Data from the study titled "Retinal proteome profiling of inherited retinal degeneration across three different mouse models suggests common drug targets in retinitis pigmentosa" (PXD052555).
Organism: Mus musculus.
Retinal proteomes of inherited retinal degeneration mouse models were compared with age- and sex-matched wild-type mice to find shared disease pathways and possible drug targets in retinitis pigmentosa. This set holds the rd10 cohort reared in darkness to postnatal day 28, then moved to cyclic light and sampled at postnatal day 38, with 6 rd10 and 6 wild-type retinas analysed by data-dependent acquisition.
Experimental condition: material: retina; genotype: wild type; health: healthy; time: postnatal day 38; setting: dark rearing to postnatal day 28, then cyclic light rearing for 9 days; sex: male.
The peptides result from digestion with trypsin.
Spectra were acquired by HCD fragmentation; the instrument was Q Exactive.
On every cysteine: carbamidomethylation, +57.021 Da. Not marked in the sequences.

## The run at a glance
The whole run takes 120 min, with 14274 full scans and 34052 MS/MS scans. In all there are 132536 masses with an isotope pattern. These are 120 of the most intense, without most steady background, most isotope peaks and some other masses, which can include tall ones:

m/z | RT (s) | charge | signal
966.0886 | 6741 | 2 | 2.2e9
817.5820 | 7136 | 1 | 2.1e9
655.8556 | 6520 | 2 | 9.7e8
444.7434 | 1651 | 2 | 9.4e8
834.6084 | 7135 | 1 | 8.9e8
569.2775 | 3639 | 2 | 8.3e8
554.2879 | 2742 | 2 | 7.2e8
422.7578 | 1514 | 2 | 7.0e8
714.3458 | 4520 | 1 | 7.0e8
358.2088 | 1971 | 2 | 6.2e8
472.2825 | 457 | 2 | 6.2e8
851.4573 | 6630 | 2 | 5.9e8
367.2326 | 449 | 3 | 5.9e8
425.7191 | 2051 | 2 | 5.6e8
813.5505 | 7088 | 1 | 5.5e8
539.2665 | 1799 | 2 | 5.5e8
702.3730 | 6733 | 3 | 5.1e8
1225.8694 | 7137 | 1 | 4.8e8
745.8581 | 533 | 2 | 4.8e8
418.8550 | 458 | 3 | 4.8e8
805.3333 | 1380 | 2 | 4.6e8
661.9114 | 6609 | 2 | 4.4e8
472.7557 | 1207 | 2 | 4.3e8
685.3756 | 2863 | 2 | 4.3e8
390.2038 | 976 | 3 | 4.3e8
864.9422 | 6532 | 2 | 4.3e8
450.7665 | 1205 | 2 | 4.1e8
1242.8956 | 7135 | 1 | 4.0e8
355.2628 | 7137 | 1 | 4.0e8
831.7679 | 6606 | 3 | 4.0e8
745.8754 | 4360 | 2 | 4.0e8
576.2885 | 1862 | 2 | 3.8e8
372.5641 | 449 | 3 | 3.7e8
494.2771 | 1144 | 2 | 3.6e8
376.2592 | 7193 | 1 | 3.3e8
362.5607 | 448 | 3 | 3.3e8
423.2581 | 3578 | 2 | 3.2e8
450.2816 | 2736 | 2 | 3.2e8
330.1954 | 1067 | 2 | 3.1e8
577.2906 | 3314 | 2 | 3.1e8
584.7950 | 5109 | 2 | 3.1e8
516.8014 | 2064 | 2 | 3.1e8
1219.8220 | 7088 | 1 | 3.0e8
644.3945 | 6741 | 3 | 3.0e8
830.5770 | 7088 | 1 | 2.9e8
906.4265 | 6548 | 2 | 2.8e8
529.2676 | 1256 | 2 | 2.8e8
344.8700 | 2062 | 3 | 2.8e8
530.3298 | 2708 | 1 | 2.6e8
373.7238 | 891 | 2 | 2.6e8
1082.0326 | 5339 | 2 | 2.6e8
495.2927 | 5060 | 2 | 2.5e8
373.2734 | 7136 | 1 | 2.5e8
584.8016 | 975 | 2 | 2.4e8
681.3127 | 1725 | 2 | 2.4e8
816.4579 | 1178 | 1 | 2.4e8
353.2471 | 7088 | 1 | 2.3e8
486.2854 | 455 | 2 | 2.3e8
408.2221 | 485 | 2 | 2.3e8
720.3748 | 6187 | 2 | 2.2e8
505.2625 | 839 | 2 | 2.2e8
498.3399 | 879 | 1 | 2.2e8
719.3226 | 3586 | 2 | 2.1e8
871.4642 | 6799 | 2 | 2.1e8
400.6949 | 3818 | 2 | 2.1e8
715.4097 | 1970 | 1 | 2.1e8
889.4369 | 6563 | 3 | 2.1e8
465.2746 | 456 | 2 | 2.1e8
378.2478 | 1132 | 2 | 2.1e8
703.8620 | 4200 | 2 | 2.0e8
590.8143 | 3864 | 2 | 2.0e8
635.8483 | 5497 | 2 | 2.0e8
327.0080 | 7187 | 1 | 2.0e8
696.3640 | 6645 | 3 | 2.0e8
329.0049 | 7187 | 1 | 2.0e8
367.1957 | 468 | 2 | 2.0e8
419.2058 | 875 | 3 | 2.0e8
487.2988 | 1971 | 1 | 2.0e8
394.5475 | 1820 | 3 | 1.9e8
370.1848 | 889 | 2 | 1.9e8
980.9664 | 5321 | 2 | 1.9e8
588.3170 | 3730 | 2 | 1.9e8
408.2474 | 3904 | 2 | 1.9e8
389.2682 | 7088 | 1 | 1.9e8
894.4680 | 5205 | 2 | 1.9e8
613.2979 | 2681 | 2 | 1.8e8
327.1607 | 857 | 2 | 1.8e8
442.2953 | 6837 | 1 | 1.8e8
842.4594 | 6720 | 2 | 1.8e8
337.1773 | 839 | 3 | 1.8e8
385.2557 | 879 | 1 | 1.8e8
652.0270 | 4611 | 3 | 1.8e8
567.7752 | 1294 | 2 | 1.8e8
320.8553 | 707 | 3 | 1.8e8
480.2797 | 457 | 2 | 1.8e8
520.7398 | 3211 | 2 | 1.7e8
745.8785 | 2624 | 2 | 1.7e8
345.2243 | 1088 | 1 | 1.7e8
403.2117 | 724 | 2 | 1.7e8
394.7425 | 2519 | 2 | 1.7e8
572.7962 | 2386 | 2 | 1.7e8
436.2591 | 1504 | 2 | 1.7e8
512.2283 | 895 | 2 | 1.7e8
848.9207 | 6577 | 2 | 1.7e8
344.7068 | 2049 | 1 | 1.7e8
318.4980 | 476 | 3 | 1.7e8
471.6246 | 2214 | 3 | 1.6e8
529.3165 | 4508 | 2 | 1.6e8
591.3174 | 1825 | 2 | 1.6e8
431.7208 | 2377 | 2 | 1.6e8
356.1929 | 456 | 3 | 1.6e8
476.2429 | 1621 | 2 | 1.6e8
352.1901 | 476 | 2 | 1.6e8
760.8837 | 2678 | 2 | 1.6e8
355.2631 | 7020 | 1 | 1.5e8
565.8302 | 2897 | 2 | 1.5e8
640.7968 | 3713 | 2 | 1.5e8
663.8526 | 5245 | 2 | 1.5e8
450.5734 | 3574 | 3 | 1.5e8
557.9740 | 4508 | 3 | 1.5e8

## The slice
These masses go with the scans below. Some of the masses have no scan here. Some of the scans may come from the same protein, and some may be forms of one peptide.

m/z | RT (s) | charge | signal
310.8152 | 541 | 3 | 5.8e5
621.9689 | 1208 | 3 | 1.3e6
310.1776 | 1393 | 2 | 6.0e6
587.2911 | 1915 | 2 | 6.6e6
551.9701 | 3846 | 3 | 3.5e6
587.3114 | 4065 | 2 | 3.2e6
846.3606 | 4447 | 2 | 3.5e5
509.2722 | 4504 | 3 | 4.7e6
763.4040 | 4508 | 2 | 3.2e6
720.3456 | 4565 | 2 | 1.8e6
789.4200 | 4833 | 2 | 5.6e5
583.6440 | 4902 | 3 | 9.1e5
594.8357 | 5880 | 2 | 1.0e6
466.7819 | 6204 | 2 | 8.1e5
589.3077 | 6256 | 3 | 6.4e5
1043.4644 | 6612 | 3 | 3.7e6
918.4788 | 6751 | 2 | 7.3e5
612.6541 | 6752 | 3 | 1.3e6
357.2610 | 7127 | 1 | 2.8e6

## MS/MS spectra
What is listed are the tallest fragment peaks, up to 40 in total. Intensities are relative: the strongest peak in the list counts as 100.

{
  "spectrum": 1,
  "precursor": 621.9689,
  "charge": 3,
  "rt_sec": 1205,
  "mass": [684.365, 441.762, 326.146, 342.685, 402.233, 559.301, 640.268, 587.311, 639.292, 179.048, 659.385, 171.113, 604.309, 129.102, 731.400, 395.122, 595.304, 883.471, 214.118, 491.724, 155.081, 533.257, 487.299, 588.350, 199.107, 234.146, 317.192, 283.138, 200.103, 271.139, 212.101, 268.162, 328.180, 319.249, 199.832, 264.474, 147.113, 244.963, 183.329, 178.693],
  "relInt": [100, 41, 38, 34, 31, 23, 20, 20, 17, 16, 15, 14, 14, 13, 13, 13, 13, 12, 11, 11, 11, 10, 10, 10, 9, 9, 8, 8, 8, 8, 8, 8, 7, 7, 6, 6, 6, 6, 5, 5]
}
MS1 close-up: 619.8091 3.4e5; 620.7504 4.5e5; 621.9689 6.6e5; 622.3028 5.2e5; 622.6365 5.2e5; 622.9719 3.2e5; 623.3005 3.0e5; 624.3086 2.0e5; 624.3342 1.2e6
Assignments:
147.11 → y1+
234.15 → y2+
402.23 → y4+
587.31 → y7+
684.37 → y8+
342.69 → y8++
604.31 → y14++
200.10 → b2+
271.14 → b3+
129.10 → y1-H2O+
595.30 → y14-H2O++
639.29 → b7-H2O+
640.27 → b7-NH3+
155.08 → int(PG)
171.11 → int(PT-CO)
199.11 → int(PT)
212.10 → int(NP)
283.14 → int(QPG)
326.15 → int(PGGN)
Candidate: QAASGNQPGGNPTPGGAPASK, strong

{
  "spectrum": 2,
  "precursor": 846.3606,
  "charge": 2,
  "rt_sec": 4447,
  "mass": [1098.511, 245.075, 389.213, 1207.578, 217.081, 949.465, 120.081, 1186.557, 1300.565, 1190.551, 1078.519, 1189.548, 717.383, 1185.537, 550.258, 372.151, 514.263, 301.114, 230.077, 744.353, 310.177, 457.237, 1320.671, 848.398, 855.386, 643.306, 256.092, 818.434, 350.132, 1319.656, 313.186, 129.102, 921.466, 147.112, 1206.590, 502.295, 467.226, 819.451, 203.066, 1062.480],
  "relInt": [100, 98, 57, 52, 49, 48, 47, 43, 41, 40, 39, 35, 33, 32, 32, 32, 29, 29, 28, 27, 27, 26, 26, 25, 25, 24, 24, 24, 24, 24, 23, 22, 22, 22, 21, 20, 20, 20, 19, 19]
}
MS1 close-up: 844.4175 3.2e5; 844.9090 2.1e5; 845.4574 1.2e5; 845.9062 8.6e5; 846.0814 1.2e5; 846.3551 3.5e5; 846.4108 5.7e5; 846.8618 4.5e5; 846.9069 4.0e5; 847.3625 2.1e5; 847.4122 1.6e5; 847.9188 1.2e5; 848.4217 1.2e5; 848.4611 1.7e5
Assignments:
147.11 → y1+
310.18 → y2+
514.26 → y4+
643.31 → y5+
744.35 → y6+
1098.51 → y9+
1185.54 → y10+
1300.57 → y11+
245.08 → b2+
129.10 → y1-H2O+
855.39 → y7-NH3+
217.08 → a2+
203.07 → int(DS)
350.13 → int(FDS)
120.08 → imm(F)
Candidate: DEFDSPEQTEGFYK, very strong
Looks chimeric with: GDGAALQEMTSQINQK/2 at m/z 845.91, with b3+ 230.08, b4+ 301.11, b5+ 372.15, y3+ 389.21, y4+ 502.30, y6+ 717.38, y7+ 818.43, y9+ 1078.52, y11+ 1319.66

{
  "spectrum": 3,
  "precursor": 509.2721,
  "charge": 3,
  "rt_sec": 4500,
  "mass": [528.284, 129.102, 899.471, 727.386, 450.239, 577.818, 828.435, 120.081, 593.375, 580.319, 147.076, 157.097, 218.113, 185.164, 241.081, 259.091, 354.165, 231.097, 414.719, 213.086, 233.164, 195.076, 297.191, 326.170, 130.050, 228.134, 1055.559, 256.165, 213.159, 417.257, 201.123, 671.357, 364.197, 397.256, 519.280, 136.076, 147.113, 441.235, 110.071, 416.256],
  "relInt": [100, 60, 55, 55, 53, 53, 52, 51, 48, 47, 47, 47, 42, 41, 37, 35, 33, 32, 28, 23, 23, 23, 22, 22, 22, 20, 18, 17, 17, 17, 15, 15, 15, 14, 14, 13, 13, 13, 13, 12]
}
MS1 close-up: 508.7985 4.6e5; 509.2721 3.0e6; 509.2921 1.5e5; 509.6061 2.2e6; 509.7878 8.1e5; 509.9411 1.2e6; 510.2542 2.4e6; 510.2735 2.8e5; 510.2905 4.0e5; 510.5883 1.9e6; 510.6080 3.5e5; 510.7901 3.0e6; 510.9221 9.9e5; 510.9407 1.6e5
Assignments:
147.11 → y1+
417.26 → y3+
580.32 → y4+
727.39 → y5+
364.20 → y5++
828.44 → y6+
414.72 → y6++
899.47 → y7+
450.24 → y7++
1055.56 → y9+
528.28 → y9++
577.82 → y10++
259.09 → b2+
129.10 → y1-H2O+
441.24 → y7-H2O++
519.28 → y9-H2O++
241.08 → b2-H2O+
354.17 → b3-H2O+
231.10 → a2+
157.10 → int(VG)
185.16 → int(IV-CO)
213.16 → int(IV)
228.13 → int(GVA)
256.17 → int(VGV)
120.08 → imm(F)
136.08 → imm(Y)
Candidate: EEIVGVATFYNRK, very strong

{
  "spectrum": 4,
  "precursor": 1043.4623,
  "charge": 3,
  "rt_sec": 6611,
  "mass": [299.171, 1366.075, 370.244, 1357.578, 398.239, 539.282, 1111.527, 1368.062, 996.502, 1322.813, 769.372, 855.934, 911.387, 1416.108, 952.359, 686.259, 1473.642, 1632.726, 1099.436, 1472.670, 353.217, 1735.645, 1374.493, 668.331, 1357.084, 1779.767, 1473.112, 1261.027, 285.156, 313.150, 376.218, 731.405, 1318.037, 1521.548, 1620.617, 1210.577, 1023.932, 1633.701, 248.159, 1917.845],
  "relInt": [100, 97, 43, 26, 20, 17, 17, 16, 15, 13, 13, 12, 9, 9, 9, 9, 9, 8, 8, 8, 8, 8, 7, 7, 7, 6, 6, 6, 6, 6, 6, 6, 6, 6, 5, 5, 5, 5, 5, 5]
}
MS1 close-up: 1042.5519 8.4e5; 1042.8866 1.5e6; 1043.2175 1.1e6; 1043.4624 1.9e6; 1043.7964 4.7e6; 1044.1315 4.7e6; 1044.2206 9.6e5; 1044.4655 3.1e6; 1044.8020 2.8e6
Assignments:
248.16 → y2+
376.22 → y3+
539.28 → y4+
668.33 → y5+
769.37 → y6+
996.50 → y8+
1111.53 → y9+
1210.58 → y10+
1472.67 → y12+
1632.73 → y13+
1779.77 → y14+
1366.08 → y22++
299.17 → b3+
398.24 → b4+
1357.08 → y22-H2O++
1357.58 → y22-NH3++
1368.06 → b23-H2O++
370.24 → a4+
285.16 → int(ANV)
313.15 → int(PNT)
686.26 → int(PNTEED)
Candidate: IANVPNTEEDEHFCDFVDNLTEYQTK, very strong

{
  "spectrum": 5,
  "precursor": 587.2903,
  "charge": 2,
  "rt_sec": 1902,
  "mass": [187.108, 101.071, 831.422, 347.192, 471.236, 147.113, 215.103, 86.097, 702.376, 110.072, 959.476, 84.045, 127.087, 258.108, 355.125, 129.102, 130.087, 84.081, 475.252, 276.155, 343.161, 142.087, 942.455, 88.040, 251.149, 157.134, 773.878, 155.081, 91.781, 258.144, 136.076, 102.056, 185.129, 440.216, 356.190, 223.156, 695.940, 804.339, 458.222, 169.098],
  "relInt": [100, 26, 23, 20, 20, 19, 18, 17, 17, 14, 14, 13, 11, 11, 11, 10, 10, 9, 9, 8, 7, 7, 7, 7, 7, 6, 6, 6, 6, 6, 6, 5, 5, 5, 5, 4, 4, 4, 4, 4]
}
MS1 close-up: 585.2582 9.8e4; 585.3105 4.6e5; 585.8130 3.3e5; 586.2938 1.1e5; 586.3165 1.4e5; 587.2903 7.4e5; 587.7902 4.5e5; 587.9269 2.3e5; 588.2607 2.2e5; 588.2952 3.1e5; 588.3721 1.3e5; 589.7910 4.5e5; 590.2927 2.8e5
Assignments:
147.11 → y1+
276.16 → y2+
347.19 → y3+
475.25 → y4+
702.38 → y6+
831.42 → y7+
959.48 → y8+
215.10 → b2+
343.16 → b3+
129.10 → y1-H2O+
130.09 → y1-NH3+
258.14 → y2-H2O+
458.22 → y4-NH3+
942.46 → y8-NH3+
471.24 → y8-H2O++
88.04 → a1+
187.11 → a2+
258.11 → int(QE)
356.19 → int(NLQ)
84.05 → imm(E-H2O)
84.08 → imm(K-NH3)
86.10 → imm(L/I)
101.07 → imm(Q)
102.06 → imm(E)
Candidate: DVQENLQAEK, very strong

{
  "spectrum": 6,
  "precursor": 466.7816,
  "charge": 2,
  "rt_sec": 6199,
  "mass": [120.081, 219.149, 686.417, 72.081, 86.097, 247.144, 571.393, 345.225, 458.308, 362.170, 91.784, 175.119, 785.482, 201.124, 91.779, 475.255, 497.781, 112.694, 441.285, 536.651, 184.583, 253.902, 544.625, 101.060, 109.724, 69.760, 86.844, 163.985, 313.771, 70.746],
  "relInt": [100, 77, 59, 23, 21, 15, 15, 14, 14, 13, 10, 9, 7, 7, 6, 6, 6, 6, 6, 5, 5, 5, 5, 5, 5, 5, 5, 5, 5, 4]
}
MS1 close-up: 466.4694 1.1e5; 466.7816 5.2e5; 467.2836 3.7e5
Assignments:
175.12 → y1+
345.23 → y3+
458.31 → y4+
571.39 → y5+
686.42 → y6+
785.48 → y7+
247.14 → b2+
362.17 → b3+
475.26 → b4+
441.29 → y4-NH3+
219.15 → a2+
72.08 → imm(V)
86.10 → imm(L/I)
120.08 → imm(F)
Candidate: FVDILGLR, very strong

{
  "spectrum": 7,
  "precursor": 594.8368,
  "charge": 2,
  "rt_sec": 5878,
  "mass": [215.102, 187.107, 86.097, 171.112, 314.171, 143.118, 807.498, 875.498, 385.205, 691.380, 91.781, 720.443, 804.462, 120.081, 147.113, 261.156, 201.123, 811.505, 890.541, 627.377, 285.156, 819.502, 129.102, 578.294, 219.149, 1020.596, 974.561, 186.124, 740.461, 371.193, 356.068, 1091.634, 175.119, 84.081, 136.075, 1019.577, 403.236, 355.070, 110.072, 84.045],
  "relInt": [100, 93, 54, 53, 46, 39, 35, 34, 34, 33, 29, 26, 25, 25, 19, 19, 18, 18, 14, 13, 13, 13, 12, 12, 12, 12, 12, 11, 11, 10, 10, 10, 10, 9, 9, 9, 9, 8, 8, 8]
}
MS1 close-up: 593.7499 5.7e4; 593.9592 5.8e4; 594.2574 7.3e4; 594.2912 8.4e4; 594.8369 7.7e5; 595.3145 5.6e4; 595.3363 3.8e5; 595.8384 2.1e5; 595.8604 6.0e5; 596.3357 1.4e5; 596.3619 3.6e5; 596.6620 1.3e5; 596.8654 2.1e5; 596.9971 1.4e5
Assignments:
147.11 → y1+
261.16 → y2+
578.29 → y5+
691.38 → y6+
804.46 → y7+
875.50 → y8+
974.56 → y9+
215.10 → b2+
314.17 → b3+
385.21 → b4+
129.10 → y1-H2O+
627.38 → y6-CH4SO+
740.46 → y7-CH4SO+
811.51 → y8-CH4SO+
187.11 → a2+
285.16 → int(AVN)
84.08 → imm(K-NH3)
86.10 → imm(L/I)
Candidate: DVVAIIM[Oxidation]AVNK, very strong
Looks chimeric with: VAEAVATFLIR/2 at m/z 595.35, with b2+ 171.11, y1+ 175.12, b4+ 371.19, y6+ 720.44, y7+ 819.50, y8+ 890.54

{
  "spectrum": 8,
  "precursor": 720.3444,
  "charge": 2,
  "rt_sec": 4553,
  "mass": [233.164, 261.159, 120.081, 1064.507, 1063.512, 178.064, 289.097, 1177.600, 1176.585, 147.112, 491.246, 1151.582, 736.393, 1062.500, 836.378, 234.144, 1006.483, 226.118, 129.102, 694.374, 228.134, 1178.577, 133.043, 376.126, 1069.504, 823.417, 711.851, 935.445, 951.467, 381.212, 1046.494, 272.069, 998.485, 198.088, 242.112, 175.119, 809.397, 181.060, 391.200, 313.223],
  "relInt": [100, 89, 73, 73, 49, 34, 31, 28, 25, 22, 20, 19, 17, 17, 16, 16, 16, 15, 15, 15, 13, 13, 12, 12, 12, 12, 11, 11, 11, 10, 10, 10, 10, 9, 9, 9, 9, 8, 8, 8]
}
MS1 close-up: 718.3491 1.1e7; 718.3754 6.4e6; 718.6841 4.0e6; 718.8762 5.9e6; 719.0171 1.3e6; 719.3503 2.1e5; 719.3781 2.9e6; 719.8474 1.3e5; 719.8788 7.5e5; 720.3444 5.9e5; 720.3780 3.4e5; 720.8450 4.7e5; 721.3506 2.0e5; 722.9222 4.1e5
Assignments:
147.11 → y1+
234.14 → y2+
381.21 → y3+
694.37 → y6+
823.42 → y7+
951.47 → y8+
1151.58 → y10+
289.10 → b2+
376.13 → b3+
129.10 → y1-H2O+
272.07 → b2-NH3+
133.04 → a1+
120.08 → imm(F)
Candidate: CQSLQEELAFSK, very strong

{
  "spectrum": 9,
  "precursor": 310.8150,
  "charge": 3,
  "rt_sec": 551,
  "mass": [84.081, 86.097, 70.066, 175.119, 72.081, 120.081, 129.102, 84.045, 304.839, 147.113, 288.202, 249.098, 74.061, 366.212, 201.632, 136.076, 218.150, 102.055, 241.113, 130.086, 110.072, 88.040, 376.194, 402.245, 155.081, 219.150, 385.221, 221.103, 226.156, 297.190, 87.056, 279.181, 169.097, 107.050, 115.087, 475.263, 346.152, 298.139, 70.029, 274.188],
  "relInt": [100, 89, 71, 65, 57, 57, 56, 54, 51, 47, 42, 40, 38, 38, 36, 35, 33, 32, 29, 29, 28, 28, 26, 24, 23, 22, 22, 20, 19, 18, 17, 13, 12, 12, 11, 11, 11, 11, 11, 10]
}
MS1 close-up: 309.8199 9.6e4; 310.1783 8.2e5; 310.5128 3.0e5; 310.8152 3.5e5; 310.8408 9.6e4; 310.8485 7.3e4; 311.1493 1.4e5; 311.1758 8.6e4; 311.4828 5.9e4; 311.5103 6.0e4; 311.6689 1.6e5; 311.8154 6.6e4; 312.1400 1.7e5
Assignments:
147.11 → y1+
74.06 → y1++
218.15 → y2+
129.10 → y1-H2O+
130.09 → y1-NH3+
249.10 → b2-H2O+
346.15 → b3-H2O+
102.06 → a1+
70.07 → imm(P)
84.05 → imm(E-H2O)
84.08 → imm(K-NH3)
88.04 → imm(D)
110.07 → imm(H)
136.08 → imm(Y)
Candidate: EHPYDAAK, moderate

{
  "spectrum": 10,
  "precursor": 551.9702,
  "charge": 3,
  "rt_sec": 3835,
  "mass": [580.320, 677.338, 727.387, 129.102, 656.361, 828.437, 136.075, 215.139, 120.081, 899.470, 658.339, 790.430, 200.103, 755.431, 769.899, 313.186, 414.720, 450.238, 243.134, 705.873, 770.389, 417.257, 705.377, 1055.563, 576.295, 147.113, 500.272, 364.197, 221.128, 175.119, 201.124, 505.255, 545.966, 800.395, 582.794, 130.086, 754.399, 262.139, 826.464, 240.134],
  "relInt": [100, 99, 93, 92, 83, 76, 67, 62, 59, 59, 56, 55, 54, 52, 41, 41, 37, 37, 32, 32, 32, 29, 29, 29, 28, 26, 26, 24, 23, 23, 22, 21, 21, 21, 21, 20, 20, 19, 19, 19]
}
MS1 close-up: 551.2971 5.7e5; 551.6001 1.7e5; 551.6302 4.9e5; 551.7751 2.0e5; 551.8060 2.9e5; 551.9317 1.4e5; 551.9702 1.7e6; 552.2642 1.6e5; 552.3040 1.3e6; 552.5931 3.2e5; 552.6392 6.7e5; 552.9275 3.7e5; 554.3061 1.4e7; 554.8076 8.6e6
Compared with scan 3, this peptide measures about 128.09 Da heavier. Recurring here: scan 3's y4+, y5+, y5++, y6+, y6++, y7+, y7++ and y9+.
Assignments:
147.11 → y1+
417.26 → y3+
580.32 → y4+
727.39 → y5+
364.20 → y5++
828.44 → y6+
414.72 → y6++
899.47 → y7+
450.24 → y7++
1055.56 → y9+
500.27 → b4+
656.36 → b6+
755.43 → b7+
826.46 → b8+
754.40 → b13++
129.10 → y1-H2O+
130.09 → y1-NH3+
240.13 → b2-H2O+
545.97 → precursor-H2O+++
215.14 → int(EI-CO)
243.13 → int(EI)
120.08 → imm(F)
136.08 → imm(Y)
Candidate: KEEIVGVATFYNRK, very strong
Looks chimeric with: GAALITAVACR/2 at m/z 551.81, with y1+ 175.12, b3+ 200.10, b4+ 313.19, y4+ 505.26, y5+ 576.30, y6+ 677.34

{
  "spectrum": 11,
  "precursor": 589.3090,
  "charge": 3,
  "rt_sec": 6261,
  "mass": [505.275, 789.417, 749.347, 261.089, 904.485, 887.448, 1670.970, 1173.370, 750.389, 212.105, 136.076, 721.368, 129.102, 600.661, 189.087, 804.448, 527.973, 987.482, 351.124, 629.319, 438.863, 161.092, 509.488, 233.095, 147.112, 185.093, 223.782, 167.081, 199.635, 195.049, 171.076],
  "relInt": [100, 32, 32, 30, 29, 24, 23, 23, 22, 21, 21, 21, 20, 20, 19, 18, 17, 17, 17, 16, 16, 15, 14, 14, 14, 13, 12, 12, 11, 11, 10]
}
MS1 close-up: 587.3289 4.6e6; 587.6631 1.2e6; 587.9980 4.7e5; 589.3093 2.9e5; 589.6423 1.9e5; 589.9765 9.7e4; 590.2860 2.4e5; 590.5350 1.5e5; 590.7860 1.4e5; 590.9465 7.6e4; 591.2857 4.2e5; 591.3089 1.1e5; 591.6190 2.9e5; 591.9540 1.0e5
Assignments:
147.11 → y1+
505.28 → y4+
749.35 → y6+
789.42 → y13++
189.09 → b2+
904.49 → b8+
129.10 → y1-H2O+
171.08 → b2-H2O+
161.09 → a2+
Candidate: TSALRLDFIEDPNFK, strong

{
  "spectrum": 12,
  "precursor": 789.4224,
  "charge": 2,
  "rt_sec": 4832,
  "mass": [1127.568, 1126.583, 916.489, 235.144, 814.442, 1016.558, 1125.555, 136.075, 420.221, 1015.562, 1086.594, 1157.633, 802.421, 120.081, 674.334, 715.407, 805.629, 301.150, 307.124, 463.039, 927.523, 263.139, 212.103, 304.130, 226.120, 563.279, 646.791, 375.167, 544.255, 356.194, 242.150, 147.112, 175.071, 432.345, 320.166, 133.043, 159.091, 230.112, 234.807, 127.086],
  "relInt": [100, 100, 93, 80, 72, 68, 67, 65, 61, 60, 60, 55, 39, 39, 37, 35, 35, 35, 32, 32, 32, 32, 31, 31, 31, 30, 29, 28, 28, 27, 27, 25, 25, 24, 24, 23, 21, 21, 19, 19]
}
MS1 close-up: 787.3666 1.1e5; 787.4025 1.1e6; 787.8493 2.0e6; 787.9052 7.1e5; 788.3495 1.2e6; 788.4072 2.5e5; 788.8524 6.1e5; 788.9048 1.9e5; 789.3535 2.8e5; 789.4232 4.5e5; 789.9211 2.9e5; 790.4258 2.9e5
Assignments:
147.11 → y1+
420.22 → y3+
715.41 → y6+
916.49 → y8+
1015.56 → y9+
1086.59 → y10+
1157.63 → y11+
263.14 → b2+
320.17 → b3+
563.28 → b6+
235.14 → a2+
212.10 → int(GTA-H2O)
230.11 → int(GTA)
242.15 → int(AAV)
301.15 → int(VNS)
356.19 → int(AAVN)
136.08 → imm(Y)
159.09 → imm(W)
1016.56 → y9+ isotope
Candidate: VYGTAAVNSPVVSWK, very strong

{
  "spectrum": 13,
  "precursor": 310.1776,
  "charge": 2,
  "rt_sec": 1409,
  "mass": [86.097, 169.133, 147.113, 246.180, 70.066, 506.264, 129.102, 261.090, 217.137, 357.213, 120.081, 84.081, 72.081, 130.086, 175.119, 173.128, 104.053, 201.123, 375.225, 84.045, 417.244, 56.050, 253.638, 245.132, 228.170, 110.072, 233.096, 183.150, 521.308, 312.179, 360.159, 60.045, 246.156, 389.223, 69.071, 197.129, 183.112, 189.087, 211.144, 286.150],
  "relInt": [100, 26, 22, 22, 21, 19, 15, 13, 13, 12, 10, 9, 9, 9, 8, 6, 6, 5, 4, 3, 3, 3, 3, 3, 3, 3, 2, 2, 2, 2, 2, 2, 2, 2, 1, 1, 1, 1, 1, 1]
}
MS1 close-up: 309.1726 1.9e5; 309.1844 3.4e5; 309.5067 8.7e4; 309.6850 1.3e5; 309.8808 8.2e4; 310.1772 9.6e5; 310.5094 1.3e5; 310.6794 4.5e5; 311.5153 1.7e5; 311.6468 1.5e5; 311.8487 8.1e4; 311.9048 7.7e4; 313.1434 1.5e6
Assignments: -
Candidate: not identified

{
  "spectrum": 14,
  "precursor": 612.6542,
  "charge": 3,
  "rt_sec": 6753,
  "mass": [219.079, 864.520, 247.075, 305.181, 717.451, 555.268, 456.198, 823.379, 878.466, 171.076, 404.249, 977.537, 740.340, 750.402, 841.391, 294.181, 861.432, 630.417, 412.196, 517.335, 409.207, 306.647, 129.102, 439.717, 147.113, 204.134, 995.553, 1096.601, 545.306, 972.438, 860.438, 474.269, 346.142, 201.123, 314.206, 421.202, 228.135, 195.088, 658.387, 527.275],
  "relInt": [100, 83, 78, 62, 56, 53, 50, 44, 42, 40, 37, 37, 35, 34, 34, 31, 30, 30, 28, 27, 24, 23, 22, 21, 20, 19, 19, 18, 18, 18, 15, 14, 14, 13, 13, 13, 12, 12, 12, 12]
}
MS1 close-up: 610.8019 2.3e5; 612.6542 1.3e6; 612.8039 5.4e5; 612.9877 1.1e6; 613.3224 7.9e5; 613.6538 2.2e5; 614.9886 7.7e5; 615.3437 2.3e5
Assignments:
147.11 → y1+
204.13 → y2+
305.18 → y3+
404.25 → y4+
517.34 → y5+
630.42 → y6+
717.45 → y7+
864.52 → y8+
995.55 → y9+
1096.60 → y10+
195.09 → b2+
456.20 → b4+
555.27 → b5+
306.65 → b6++
740.34 → b7+
841.39 → b8+
421.20 → b8++
972.44 → b9+
129.10 → y1-H2O+
977.54 → y9-H2O+
823.38 → b8-H2O+
412.20 → b8-H2O++
527.28 → a5+
201.12 → int(SL)
314.21 → int(SLL)
Candidate: HGFNVGQTMFSLLVTGK, very strong

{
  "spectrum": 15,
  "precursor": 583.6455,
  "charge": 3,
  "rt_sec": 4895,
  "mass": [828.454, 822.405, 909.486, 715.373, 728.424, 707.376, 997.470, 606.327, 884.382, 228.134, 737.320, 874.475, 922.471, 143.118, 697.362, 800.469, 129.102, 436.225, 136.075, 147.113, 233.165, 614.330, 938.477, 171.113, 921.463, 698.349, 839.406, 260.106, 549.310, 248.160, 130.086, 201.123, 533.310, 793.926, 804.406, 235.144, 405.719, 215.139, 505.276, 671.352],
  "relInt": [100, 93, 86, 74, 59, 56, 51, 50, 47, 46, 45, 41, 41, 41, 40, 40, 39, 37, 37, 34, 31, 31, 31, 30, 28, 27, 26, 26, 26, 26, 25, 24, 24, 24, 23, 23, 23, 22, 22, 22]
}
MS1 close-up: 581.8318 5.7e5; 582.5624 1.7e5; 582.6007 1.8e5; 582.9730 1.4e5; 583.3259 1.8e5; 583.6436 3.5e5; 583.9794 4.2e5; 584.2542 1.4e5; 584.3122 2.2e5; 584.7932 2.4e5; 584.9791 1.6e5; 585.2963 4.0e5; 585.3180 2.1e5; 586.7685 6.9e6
Assignments:
147.11 → y1+
248.16 → y2+
436.23 → y4+
549.31 → y5+
606.33 → y6+
707.38 → y7+
822.41 → y8+
921.46 → y9+
614.33 → b5+
715.37 → b6+
828.45 → b7+
129.10 → y1-H2O+
130.09 → y1-NH3+
804.41 → y8-H2O+
697.36 → b6-H2O+
698.35 → b6-NH3+
405.72 → b7-H2O++
143.12 → int(GI-CO)
171.11 → int(GI)
215.14 → int(TL)
228.13 → int(GIG)
Candidate: QDRTLTIVDTGIGMTK, very strong

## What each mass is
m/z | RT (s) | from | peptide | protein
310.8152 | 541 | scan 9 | EHPYDAAK (uncertain) | Atp6v1f, if the peptide is right
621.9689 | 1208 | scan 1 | QAASGNQPGGNPTPGGAPASK | a variant or close relative of Pde6a
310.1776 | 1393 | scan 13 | unknown | -
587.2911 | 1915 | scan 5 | DVQENLQAEK | Pde6a
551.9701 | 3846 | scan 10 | KEEIVGVATFYNRK | Pde6a (or a close relative)
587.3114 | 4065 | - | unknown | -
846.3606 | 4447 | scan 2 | DEFDSPEQTEGFYK | Rsl1d1
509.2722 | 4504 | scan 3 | EEIVGVATFYNRK | Pde6a (or a close relative)
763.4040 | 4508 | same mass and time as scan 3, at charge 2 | EEIVGVATFYNRK | Pde6a (or a close relative)
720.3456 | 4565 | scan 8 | CQSLQEELAFSK | Lmnb2
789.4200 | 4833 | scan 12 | VYGTAAVNSPVVSWK | Ctnna2
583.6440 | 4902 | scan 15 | QDRTLTIVDTGIGMTK | Hsp90aa1
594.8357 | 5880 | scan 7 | DVVAIIM[Oxidation]AVNK | Pde6a
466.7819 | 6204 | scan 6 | FVDILGLR | Ctnnbl1
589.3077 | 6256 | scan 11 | TSALRLDFIEDPNFK | Cacna2d2
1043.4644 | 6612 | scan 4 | IANVPNTEEDEHFCDFVDNLTEYQTK | Pde6a
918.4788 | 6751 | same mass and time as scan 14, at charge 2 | HGFNVGQTMFSLLVTGK | Pde6a
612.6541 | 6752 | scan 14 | HGFNVGQTMFSLLVTGK | Pde6a
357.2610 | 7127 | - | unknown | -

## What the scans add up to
- Scans 1, 3, 4, 5, 7, 10 and 14: 7 peptides of Rod cGMP-specific 3',5'-cyclic phosphodiesterase subunit alpha (Pde6a, P27664) or of its close relatives.